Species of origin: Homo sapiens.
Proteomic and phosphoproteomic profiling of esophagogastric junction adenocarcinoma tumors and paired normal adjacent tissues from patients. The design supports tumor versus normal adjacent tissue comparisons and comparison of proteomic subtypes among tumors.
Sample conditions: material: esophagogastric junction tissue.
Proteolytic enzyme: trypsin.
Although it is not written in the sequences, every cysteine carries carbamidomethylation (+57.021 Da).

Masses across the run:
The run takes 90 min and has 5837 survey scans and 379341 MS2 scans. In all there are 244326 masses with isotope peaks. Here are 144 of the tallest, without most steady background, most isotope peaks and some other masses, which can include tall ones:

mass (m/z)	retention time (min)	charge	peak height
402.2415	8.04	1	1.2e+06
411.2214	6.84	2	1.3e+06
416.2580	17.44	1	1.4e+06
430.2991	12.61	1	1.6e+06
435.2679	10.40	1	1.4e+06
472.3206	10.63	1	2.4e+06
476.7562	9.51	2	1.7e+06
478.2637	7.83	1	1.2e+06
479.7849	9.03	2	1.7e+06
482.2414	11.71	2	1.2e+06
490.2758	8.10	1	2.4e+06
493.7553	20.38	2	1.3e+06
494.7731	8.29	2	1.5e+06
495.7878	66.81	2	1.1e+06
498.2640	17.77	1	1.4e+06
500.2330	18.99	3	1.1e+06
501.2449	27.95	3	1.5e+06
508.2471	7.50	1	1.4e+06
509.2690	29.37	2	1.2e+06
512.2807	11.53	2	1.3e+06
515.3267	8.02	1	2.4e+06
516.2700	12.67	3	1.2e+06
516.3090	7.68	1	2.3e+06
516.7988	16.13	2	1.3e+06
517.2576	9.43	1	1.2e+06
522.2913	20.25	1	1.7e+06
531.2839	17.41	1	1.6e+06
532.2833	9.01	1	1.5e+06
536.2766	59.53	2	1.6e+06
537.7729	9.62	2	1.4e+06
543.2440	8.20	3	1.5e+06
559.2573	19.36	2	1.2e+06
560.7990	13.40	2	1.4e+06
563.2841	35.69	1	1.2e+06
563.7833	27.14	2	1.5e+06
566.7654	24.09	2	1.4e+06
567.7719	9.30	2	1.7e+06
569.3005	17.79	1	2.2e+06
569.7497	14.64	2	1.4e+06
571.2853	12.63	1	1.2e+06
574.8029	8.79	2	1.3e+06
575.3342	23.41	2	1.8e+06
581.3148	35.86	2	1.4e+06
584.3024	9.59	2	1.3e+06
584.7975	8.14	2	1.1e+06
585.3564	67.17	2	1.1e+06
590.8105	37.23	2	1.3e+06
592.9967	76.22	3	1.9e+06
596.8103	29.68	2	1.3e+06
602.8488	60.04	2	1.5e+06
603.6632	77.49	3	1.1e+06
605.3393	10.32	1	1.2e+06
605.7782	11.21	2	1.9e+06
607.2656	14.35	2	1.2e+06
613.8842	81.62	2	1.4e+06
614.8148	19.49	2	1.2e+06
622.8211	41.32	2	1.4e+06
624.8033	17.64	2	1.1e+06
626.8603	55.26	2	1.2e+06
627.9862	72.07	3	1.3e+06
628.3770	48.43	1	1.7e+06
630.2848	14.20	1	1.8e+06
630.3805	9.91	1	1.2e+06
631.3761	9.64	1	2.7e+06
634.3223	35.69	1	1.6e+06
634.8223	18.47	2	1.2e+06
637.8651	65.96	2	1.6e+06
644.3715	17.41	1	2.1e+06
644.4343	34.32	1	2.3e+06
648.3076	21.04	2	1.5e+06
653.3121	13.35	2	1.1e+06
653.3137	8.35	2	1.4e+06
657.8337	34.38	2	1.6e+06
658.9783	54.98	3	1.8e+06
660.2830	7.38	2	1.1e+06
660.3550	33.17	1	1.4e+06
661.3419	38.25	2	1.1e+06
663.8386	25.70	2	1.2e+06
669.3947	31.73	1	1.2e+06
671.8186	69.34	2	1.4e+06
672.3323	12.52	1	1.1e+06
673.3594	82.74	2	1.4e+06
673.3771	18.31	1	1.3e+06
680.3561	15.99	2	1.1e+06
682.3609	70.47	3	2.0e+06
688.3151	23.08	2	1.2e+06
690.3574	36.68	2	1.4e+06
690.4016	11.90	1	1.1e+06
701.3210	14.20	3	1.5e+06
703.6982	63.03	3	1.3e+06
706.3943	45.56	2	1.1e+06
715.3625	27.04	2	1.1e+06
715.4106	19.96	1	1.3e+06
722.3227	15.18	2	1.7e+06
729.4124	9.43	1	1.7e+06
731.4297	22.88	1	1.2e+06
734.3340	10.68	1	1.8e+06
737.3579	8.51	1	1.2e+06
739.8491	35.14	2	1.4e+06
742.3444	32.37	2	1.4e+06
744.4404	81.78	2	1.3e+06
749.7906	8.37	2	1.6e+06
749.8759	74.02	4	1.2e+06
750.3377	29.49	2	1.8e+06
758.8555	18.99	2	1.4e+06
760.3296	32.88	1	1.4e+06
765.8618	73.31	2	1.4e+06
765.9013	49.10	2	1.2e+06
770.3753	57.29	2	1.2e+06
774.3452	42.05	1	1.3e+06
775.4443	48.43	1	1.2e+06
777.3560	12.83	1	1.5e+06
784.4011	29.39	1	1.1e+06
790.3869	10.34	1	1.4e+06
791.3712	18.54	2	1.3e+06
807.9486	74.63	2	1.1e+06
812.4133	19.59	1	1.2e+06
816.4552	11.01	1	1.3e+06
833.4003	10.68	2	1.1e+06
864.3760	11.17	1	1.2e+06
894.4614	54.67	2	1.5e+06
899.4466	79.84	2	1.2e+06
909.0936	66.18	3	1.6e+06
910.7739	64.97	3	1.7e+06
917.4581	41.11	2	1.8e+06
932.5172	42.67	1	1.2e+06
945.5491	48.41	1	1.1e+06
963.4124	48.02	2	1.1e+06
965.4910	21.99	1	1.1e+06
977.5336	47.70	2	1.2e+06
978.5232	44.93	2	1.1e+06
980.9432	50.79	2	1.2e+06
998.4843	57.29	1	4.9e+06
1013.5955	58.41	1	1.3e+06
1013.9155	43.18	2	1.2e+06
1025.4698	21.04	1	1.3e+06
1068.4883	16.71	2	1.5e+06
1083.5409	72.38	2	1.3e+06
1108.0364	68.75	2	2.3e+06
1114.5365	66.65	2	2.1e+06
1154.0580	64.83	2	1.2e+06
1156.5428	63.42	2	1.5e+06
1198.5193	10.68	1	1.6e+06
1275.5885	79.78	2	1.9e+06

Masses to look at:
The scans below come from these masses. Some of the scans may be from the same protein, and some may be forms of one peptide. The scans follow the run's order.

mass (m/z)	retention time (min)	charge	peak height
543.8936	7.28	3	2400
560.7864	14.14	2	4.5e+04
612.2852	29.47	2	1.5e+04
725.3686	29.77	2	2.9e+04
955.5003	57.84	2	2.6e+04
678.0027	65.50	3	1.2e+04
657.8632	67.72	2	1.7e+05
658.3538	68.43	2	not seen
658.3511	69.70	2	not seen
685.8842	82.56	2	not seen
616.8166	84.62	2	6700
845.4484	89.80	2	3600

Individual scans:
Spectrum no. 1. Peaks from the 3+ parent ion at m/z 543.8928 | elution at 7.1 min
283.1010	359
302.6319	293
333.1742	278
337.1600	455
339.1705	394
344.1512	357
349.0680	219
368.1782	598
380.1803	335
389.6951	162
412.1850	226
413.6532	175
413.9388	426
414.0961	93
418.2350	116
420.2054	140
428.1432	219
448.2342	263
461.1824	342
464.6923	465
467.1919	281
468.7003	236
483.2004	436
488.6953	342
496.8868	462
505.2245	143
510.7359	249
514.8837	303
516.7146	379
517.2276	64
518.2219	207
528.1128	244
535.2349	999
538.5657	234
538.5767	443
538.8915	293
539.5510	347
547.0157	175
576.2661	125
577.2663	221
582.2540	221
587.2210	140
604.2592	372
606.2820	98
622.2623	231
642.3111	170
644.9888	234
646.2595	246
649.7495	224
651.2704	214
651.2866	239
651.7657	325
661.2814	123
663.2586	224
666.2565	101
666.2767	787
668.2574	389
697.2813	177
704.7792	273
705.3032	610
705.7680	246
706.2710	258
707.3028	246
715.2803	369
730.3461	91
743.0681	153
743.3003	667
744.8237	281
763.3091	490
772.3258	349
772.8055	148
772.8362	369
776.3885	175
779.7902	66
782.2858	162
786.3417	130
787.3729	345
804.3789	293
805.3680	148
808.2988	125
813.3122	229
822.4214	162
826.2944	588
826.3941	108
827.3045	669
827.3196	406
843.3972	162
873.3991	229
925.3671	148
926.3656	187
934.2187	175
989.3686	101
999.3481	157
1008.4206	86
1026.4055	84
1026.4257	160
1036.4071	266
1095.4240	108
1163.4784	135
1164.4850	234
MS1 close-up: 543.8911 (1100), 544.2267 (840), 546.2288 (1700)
Best match: SGGQHHTVCMDSEGK (prob. 0.99)
Fragment annotation:
| m/z | ion |
|---|---|
| 302.6319 | b6^2 |
| 333.1742 | y3 |
| 344.1512 | b7-18^2 |
| 413.6532 | y7^2 |
| 420.2054 | y4 |
| 467.1919 | b5 |
| 514.8837 | y14^3 |
| 517.2276 | y5-18 |
| 535.2349 | y5 |
| 582.2540 | y10^2 |
| 587.2210 | b6-17 |
| 604.2592 | b6 |
| 666.2767 | y6 |
| 704.7792 | b13-18^2 |
| 705.3032 | b7 |
| 743.3003 | y13^2 |
| 763.3091 | y14-17^2 |
| 804.3789 | b8 |
| 808.2988 | y7-18 |
| 826.2944 | y7 |
| 925.3671 | y8 |
| 1008.4206 | y9-18 |
| 1026.4257 | y9 |
| 1163.4784 | y10 |

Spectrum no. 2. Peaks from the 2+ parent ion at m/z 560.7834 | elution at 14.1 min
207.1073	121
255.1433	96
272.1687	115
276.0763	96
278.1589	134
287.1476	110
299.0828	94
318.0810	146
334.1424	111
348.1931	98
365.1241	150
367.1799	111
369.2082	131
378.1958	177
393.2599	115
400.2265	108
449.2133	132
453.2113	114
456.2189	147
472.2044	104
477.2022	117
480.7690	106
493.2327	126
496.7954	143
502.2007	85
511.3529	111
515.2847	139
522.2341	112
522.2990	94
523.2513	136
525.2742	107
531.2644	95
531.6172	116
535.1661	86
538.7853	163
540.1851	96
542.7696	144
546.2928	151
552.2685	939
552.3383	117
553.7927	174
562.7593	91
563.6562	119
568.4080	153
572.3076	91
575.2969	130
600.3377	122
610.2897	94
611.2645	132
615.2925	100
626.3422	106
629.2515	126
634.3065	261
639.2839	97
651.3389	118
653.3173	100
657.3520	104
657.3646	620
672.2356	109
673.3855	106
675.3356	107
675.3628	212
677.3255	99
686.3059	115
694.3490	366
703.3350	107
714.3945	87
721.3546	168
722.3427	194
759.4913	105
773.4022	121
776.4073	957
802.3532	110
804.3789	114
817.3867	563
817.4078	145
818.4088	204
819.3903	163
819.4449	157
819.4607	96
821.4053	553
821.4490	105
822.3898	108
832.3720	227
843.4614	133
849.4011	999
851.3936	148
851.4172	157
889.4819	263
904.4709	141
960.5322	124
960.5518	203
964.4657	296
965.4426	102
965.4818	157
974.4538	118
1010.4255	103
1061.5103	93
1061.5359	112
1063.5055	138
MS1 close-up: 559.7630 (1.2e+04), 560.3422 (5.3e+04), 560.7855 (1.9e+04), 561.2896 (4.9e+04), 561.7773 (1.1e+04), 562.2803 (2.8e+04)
Best match: RFCGLSQPR (prob. 0.99)
Fragment annotation:
| m/z | ion |
|---|---|
| 255.1433 | y2-17 |
| 272.1687 | y2 |
| 287.1476 | b2-17 |
| 365.1241 | FCG internal |
| 400.2265 | y3 |
| 552.2685 | prec-17^2 |
| 600.3377 | y5 |
| 634.3065 | b5 |
| 657.3646 | y6 |
| 703.3350 | b6-18 |
| 721.3546 | b6 |
| 817.4078 | y7 |
| 821.4053 | a7 |
| 832.3720 | b7-17 |
| 849.4011 | b7 |
| 964.4657 | y8 |

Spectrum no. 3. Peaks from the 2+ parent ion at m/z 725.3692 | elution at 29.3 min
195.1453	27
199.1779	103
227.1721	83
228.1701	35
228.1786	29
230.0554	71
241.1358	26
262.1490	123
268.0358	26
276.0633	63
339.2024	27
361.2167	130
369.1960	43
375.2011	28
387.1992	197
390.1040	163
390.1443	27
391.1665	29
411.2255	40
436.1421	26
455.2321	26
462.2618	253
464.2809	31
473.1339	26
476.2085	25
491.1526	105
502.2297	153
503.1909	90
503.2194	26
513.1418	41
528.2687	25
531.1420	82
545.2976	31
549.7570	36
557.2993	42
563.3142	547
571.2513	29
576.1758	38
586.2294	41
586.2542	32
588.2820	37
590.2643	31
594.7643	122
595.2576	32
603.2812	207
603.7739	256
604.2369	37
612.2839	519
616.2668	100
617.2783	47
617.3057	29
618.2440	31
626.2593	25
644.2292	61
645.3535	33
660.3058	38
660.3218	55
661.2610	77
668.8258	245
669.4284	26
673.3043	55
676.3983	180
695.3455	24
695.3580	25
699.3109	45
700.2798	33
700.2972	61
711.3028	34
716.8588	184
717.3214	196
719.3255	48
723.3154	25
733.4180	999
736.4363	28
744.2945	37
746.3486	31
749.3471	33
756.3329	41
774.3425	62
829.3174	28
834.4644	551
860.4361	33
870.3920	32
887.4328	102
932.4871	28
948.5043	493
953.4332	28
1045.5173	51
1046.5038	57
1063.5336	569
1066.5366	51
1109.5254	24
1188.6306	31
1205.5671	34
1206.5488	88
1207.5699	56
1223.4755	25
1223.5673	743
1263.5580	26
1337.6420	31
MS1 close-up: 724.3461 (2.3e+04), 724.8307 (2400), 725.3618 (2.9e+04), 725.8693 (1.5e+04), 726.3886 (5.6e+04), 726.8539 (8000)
Best match: IICDNTGITTVSR (prob. 0.99)
Fragment annotation:
| m/z | ion |
|---|---|
| 199.1779 | a2 |
| 227.1721 | b2 |
| 262.1490 | y2 |
| 276.0633 | CD internal |
| 361.2167 | y3 |
| 369.1960 | b3-18 |
| 387.1992 | b3 |
| 390.1040 | CDN internal |
| 462.2618 | y4 |
| 491.1526 | CDNT internal |
| 502.2297 | b4 |
| 503.1909 | ICDN internal |
| 545.2976 | y5-18 |
| 563.3142 | y5 |
| 603.2812 | y11-18^2 |
| 603.7739 | y11-17^2 |
| 612.2839 | y11^2 |
| 616.2668 | b5 |
| 660.3218 | y12-17^2 |
| 668.8258 | y12^2 |
| 676.3983 | y6 |
| 699.3109 | b6-18 |
| 700.2972 | b6-17 |
| 716.8588 | prec-17^2 |
| 717.3214 | b6 |
| 733.4180 | y7 |
| 746.3486 | a7 |
| 756.3329 | b7-18 |
| 774.3425 | b7 |
| 834.4644 | y8 |
| 870.3920 | b8-17 |
| 887.4328 | b8 |
| 948.5043 | y9 |
| 1045.5173 | y10-18 |
| 1046.5038 | y10-17 |
| 1063.5336 | y10 |
| 1205.5671 | y11-18 |
| 1206.5488 | y11-17 |
| 1223.5673 | y11 |

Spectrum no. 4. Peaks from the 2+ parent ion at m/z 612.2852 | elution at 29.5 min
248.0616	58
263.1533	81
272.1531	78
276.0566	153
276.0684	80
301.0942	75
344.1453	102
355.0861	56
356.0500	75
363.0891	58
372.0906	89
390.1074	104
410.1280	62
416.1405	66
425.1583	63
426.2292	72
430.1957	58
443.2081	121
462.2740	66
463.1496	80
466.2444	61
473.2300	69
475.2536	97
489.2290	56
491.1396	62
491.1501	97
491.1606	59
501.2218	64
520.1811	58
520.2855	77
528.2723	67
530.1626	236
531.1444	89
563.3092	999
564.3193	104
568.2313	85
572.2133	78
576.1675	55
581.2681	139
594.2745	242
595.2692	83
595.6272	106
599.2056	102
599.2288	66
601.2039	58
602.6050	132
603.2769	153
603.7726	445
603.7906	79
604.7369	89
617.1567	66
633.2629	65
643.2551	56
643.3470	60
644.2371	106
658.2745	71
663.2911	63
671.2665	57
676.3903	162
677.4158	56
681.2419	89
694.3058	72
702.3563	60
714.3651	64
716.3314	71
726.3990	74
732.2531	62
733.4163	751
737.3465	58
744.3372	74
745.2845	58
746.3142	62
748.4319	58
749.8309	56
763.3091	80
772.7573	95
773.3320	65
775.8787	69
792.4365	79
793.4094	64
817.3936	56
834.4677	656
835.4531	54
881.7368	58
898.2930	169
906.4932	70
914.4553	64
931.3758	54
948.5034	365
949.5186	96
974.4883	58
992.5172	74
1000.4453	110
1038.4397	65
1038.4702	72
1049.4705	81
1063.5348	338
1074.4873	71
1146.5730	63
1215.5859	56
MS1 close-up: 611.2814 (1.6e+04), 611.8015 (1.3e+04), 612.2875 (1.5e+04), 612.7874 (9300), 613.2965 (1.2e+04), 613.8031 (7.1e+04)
Compared with scan 3, this peptide measures about 226.17 Da lighter. Shared peaks include scan 3's y4, y5, y6, y7, y8, y9 and y10. Shifted by that mass: that scan's b4 to 276.0684 (b2 here), b5 to 390.1074 (b3 here), b6 to 491.1606 (b4 here).
Best match: CDNTGITTVSR (prob. 0.99)
Fragment annotation:
| m/z | ion |
|---|---|
| 276.0684 | b2 |
| 372.0906 | b3-18 |
| 390.1074 | b3 |
| 462.2740 | y4 |
| 466.2444 | y9-17^2 |
| 491.1606 | b4 |
| 530.1626 | b5-18 |
| 531.1444 | b5-17 |
| 563.3092 | y5 |
| 603.2769 | prec-18^2 |
| 603.7726 | prec-17^2 |
| 643.2551 | b6-18 |
| 644.2371 | b6-17 |
| 676.3903 | y6 |
| 733.4163 | y7 |
| 745.2845 | b7-17 |
| 834.4677 | y8 |
| 948.5034 | y9 |
| 1049.4705 | b10 |
| 1063.5348 | y10 |

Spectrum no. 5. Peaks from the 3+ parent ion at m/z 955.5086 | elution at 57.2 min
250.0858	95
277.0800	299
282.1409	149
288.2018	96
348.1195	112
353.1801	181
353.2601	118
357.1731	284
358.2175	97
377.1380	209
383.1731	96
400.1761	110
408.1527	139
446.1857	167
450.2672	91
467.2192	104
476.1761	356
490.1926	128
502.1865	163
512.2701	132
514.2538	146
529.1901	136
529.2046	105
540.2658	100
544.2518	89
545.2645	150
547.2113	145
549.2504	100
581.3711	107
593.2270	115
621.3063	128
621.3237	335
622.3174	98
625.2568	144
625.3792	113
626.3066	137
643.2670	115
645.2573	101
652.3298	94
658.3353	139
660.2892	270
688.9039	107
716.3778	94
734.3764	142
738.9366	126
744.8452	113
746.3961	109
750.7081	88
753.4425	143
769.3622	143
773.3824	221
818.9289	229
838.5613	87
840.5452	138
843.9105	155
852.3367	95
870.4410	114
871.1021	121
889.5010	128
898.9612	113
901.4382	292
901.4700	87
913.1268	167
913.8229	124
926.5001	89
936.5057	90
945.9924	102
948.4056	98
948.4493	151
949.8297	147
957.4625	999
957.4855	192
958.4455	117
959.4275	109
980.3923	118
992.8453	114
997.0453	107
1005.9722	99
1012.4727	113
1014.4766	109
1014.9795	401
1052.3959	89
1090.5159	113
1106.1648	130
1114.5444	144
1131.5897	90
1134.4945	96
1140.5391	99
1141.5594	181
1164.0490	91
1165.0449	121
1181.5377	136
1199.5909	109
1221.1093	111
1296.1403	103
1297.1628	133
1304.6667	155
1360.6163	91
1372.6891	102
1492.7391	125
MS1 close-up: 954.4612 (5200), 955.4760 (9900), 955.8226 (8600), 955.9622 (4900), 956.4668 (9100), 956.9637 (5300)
Best match: KKPALVSIPEDVVQAEAGGMHTVCLSK (prob. 0.90)
Fragment annotation:
| m/z | ion |
|---|---|
| 540.2658 | PEDVV internal |
| 545.2645 | y10^2 |
| 688.9039 | b13^2 |
| 744.8452 | y14^2 |
| 843.9105 | y16^2 |
| 901.4382 | y17^2 |
| 936.5057 | b19-18^2 |
| 949.8297 | prec-17^3 |
| 957.4625 | y8-18 |
| 958.4455 | y8-17 |
| 1005.9722 | y19-17^2 |
| 1014.4766 | y19^2 |
| 1114.5444 | y21^2 |
| 1164.0490 | y22^2 |
| 1296.1403 | y25-17^2 |
| 1304.6667 | y25^2 |
| 1360.6163 | y13 |

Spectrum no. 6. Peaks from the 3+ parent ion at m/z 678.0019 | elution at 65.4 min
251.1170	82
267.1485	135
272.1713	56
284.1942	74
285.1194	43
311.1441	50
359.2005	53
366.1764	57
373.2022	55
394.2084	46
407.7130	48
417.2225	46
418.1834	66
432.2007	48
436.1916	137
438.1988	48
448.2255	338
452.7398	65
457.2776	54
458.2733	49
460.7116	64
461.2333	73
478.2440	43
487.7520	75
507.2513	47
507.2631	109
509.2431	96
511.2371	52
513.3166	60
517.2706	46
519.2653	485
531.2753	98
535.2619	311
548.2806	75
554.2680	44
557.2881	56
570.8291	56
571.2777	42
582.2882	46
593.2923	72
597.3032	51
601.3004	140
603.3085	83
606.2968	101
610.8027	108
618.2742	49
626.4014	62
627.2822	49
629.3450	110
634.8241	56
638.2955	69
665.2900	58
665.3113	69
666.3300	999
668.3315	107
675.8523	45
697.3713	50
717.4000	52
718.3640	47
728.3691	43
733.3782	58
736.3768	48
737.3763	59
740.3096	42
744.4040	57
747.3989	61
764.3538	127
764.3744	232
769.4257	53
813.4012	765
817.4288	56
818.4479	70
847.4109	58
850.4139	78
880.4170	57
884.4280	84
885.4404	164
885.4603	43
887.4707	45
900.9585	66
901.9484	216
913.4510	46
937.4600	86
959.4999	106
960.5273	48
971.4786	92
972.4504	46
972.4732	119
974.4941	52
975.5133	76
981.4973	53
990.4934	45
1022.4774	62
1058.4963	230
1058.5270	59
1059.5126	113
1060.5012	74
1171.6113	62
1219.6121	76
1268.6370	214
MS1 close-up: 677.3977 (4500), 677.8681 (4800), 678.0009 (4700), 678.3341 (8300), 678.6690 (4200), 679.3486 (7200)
Best match: ASAPNSHVPLSSAFFASWR (prob. 0.99)
Fragment annotation:
| m/z | ion |
|---|---|
| 436.1916 | PNSH internal |
| 448.2255 | y3 |
| 487.7520 | b10^2 |
| 519.2653 | y4 |
| 531.2753 | b11^2 |
| 535.2619 | PNSHV internal |
| 601.3004 | b13-18^2 |
| 603.3085 | PLSSAF internal |
| 634.8241 | y11^2 |
| 665.2900 | b7 |
| 666.3300 | y5 |
| 675.8523 | y12-17^2 |
| 764.3744 | b8 |
| 813.4012 | y6 |
| 884.4280 | y7 |
| 901.9484 | y16^2 |
| 937.4600 | y17^2 |
| 971.4786 | y8 |
| 972.4732 | y18-17^2 |
| 974.4941 | b10 |
| 1058.4963 | y9 |
| 1171.6113 | y10 |
| 1219.6121 | b13 |
| 1268.6370 | y11 |

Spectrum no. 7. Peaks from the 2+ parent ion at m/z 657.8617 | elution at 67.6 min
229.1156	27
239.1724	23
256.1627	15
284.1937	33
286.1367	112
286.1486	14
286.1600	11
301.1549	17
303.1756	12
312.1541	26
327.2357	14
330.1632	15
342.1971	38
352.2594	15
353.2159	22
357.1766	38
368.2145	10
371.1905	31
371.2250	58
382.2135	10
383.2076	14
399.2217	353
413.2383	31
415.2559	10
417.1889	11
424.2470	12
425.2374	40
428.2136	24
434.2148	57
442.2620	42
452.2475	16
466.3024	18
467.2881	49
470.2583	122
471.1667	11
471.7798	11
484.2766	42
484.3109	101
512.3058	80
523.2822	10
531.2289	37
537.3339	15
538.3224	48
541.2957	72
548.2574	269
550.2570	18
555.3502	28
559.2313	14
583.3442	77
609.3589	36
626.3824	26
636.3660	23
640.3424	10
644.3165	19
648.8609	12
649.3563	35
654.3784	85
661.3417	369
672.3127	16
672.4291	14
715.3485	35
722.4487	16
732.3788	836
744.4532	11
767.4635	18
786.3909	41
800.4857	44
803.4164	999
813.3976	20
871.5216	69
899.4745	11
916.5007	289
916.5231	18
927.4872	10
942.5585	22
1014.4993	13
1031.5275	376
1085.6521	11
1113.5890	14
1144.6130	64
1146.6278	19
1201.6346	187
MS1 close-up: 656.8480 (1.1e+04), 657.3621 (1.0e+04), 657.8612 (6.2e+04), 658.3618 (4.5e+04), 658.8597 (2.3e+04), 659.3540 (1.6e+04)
Best match: IGLDLAALNMQR (prob. 0.99)
Fragment annotation:
| m/z | ion |
|---|---|
| 256.1627 | LAA internal |
| 284.1937 | b3 |
| 286.1367 | GLD internal |
| 286.1486 | y2-17 |
| 303.1756 | y2 |
| 371.1905 | DLAA internal |
| 371.2250 | a4 |
| 399.2217 | b4 |
| 413.2383 | LDLA internal |
| 417.1889 | y3-17 |
| 434.2148 | y3 |
| 484.3109 | a5 |
| 512.3058 | b5 |
| 531.2289 | y4-17 |
| 548.2574 | y4 |
| 555.3502 | a6 |
| 583.3442 | b6 |
| 626.3824 | a7 |
| 636.3660 | b7-18 |
| 644.3165 | y5-17 |
| 648.8609 | prec-18^2 |
| 654.3784 | b7 |
| 661.3417 | y5 |
| 715.3485 | y6-17 |
| 732.3788 | y6 |
| 767.4635 | b8 |
| 786.3909 | y7-17 |
| 803.4164 | y7 |
| 899.4745 | y8-17 |
| 916.5007 | y8 |
| 1014.4993 | y9-17 |
| 1031.5275 | y9 |
| 1144.6130 | y10 |
| 1201.6346 | y11 |
Probable co-eluting peptide: LDTLAQEVALLK (2+), giving b2 229.1156, b3 330.1632, y6 672.4291, y7 800.4857, y8 871.5216, y10 1085.6521

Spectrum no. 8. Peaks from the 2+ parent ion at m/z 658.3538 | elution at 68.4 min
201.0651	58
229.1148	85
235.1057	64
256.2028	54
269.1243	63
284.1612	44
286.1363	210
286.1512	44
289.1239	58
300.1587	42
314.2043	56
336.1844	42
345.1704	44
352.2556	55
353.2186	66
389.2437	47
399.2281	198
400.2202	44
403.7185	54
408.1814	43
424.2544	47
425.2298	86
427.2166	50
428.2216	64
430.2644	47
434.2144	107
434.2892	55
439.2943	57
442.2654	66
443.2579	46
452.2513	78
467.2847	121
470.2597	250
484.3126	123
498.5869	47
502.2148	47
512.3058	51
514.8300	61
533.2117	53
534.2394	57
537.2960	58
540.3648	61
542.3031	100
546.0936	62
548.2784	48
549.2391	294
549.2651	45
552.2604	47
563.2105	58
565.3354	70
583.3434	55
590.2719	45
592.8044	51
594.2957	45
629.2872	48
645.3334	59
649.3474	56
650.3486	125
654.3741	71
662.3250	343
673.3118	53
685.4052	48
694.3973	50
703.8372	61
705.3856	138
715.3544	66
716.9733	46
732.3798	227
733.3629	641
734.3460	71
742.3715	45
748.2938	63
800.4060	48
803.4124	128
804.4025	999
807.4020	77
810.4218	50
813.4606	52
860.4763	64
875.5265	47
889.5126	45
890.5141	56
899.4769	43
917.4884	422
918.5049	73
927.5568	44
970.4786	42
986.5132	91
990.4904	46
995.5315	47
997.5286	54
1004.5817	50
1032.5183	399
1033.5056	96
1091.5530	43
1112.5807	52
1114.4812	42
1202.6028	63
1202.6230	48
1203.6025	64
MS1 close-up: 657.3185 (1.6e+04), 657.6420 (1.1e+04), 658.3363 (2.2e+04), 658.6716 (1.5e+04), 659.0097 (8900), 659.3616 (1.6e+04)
Compared with scan 7, the neutral mass is about 0.98 Da heavier. The peaks in common include that scan's b4, b5, b6, b7 and y3. Moved by the same mass: that scan's y4 to 549.2391, y5 to 662.3250, y6 to 733.3629, y7 to 804.4025, y8 to 917.4884.
Best match: IGLDLAALN(+0.98)MQR (prob. 0.95)
Fragment annotation:
| m/z | ion |
|---|---|
| 256.2028 | a3 |
| 286.1363 | GLD internal |
| 286.1512 | y2-17 |
| 399.2281 | b4 |
| 434.2144 | y3 |
| 484.3126 | a5 |
| 512.3058 | b5 |
| 549.2391 | y4 |
| 565.3354 | b6-18 |
| 583.3434 | b6 |
| 592.8044 | y11-18^2 |
| 649.3474 | prec-18^2 |
| 654.3741 | b7 |
| 662.3250 | y5 |
| 733.3629 | y6 |
| 804.4025 | y7 |
| 917.4884 | y8 |
| 995.5315 | b10-18 |
| 1032.5183 | y9 |
| 1202.6230 | y11 |

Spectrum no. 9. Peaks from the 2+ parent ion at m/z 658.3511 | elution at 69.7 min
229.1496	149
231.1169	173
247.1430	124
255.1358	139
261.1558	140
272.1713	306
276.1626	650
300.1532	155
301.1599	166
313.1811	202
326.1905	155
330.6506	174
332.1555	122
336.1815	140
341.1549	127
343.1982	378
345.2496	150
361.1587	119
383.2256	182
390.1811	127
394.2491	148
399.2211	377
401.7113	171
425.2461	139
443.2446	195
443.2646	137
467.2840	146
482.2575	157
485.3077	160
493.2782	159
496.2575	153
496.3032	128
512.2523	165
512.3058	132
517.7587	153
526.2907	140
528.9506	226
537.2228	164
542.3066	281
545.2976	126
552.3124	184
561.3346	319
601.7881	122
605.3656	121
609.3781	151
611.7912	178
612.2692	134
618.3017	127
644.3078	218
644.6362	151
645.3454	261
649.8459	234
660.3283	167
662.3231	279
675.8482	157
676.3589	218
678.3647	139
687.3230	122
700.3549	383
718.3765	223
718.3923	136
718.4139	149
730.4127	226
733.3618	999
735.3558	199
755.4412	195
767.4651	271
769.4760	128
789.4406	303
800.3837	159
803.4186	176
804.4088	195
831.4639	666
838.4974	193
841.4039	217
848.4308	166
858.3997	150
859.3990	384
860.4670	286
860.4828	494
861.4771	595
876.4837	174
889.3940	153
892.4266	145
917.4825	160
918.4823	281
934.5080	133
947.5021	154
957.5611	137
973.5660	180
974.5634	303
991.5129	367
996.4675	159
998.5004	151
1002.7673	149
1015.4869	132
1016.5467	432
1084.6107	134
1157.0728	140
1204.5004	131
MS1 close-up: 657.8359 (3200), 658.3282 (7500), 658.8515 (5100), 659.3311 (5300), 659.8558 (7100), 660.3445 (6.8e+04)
Best match: IGLDLAALN(+0.98)MQR (prob. 0.35); or IGLDLAALNMQ(+0.98)R (prob. 0.20); or something unlisted (prob. 0.45)
Too few site-determining ions to place the modification firmly.
Fragment annotation, assuming the first:
| m/z | ion |
|---|---|
| 399.2211 | b4 |
| 512.3058 | b5 |
| 649.8459 | prec-17^2 |
| 662.3231 | y5 |
| 733.3618 | y6 |
| 767.4651 | b8 |
| 917.4825 | y8 |
| 1015.4869 | y9-17 |

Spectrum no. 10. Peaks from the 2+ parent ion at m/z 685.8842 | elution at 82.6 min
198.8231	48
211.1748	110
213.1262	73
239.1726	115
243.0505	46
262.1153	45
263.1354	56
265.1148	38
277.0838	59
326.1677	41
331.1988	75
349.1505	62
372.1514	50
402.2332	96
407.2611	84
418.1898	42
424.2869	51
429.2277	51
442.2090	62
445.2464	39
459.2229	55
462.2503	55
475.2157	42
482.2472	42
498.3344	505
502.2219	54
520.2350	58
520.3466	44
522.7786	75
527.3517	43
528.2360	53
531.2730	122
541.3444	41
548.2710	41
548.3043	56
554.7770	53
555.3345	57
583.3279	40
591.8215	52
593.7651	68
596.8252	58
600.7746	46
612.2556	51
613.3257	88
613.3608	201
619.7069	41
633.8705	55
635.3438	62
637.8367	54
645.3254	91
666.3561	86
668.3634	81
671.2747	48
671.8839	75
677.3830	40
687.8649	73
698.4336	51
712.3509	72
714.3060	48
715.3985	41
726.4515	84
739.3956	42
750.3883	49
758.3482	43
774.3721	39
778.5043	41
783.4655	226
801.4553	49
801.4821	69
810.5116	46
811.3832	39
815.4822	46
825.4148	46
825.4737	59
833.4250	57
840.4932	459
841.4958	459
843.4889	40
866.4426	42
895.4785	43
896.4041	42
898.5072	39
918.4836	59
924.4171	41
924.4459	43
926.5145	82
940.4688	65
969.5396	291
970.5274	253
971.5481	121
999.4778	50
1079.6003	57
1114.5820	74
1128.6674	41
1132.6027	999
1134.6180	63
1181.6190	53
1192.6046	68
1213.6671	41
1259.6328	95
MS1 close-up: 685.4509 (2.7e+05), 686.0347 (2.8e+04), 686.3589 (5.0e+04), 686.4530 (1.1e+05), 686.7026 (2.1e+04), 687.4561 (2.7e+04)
Best match: (+26.02)-IVYEGGIDPILR (prob. 0.85); or something unlisted (prob. 0.15)
Fragment annotation:
| m/z | ion |
|---|---|
| 211.1748 | a2 |
| 239.1726 | b2 |
| 326.1677 | IDP internal |
| 402.2332 | b3 |
| 498.3344 | y4 |
| 531.2730 | b4 |
| 613.3608 | y5 |
| 645.3254 | b6 |
| 677.3830 | prec-17^2 |
| 726.4515 | y6 |
| 783.4655 | y7 |
| 840.4932 | y8 |
| 841.4958 | y8+i |
| 969.5396 | y9 |
| 1114.5820 | y10-18 |
| 1132.6027 | y10 |
| 1213.6671 | y11-18 |

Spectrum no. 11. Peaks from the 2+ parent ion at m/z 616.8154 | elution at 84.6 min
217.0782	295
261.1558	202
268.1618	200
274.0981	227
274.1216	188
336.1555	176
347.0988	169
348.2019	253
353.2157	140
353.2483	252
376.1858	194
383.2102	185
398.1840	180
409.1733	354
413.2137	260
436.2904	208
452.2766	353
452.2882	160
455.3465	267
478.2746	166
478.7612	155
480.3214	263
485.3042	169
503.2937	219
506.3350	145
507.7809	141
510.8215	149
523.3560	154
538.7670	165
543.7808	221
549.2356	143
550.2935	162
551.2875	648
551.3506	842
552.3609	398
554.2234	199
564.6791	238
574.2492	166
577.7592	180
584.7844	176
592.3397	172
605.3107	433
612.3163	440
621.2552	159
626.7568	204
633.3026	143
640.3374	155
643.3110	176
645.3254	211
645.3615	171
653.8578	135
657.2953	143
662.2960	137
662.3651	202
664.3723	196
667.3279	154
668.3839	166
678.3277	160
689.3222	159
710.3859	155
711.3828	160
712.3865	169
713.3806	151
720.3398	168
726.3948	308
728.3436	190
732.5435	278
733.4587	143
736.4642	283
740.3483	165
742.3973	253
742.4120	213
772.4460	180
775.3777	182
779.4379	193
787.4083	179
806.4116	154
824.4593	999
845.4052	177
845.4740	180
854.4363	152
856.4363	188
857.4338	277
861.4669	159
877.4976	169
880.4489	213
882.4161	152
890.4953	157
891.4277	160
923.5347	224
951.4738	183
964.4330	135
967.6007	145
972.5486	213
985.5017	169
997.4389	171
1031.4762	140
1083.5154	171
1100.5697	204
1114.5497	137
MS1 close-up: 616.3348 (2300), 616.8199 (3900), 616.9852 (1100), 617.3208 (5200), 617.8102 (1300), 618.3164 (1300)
Best match: VGPLLACLFEN (prob. 0.40); or something unlisted (prob. 0.60)
Fragment annotation:
| m/z | ion |
|---|---|
| 409.1733 | y3 |
| 480.3214 | b5 |
| 523.3560 | a6 |
| 551.3506 | b6 |
| 711.3828 | b7 |
| 824.4593 | b8 |
| 1100.5697 | b10 |

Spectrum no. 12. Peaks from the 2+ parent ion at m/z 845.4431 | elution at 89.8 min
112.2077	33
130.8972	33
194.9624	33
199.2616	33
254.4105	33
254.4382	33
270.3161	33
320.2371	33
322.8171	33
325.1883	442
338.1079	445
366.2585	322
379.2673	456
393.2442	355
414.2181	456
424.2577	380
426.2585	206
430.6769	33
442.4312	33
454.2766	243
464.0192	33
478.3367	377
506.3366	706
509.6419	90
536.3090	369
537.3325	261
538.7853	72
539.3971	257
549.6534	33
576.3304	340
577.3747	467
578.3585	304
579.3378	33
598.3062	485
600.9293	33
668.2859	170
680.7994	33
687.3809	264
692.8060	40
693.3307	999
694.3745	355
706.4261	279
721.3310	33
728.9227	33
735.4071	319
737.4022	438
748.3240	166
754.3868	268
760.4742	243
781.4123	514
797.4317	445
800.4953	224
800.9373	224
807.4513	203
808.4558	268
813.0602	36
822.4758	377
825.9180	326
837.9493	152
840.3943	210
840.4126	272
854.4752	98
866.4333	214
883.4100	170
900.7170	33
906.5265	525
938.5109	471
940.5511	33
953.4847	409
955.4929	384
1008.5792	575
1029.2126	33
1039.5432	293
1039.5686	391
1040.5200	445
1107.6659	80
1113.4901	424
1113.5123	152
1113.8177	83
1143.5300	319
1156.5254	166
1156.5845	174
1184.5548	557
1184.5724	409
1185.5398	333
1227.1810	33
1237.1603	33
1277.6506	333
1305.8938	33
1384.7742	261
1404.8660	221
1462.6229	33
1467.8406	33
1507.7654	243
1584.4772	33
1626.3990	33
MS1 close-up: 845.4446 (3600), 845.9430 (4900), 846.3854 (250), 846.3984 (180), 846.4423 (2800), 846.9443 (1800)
Best match: (+26.02)-VGPLLACLFENQFR (prob. 0.90)
Fragment annotation:
| m/z | ion |
|---|---|
| 393.2442 | b4 |
| 478.3367 | a5 |
| 506.3366 | b5 |
| 577.3747 | b6 |
| 693.3307 | y5 |
| 737.4022 | b7 |
| 754.3868 | y12^2 |
| 840.3943 | y6 |
| 953.4847 | y7 |
| 1113.5123 | y8 |
| 1184.5548 | y9 |
| 1507.7654 | y12 |

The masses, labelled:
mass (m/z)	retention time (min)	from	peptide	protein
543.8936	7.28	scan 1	SGGQHHTVCMDSEGK	RCC1
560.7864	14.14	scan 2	RFCGLSQPR	EPX
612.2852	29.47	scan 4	CDNTGITTVSR	EPX
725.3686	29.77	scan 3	IICDNTGITTVSR	EPX
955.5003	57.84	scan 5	KKPALVSIPEDVVQAEAGGMHTVCLSK	RCC1
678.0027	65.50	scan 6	ASAPNSHVPLSSAFFASWR	EPX
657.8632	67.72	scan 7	IGLDLAALNMQR	EPX
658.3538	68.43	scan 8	IGLDLAALN(+0.98)MQR	EPX
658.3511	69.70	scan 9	IGLDLAALN(+0.98)MQR (only a guess)	EPX, if the peptide is right
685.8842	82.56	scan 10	(+26.02)-IVYEGGIDPILR	EPX
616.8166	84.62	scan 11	VGPLLACLFEN (only a guess)	EPX, if the peptide is right
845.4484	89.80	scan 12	(+26.02)-VGPLLACLFENQFR	EPX

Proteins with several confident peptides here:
- Scans 1 and 5: 2 peptides of Regulator of chromosome condensation (RCC1, P18754). These scans cover residues 58-84 and 300-314 of its 421 residues.
- Scans 2, 3, 4, 6, 7, 8, 10 and 12: 7 peptides of Eosinophil peroxidase (EPX, P11678). These scans cover residues 490-520, 551-562, 576-584, 629-642 and 674-686 of its 715 residues. Scans 9 and 11 may belong here too.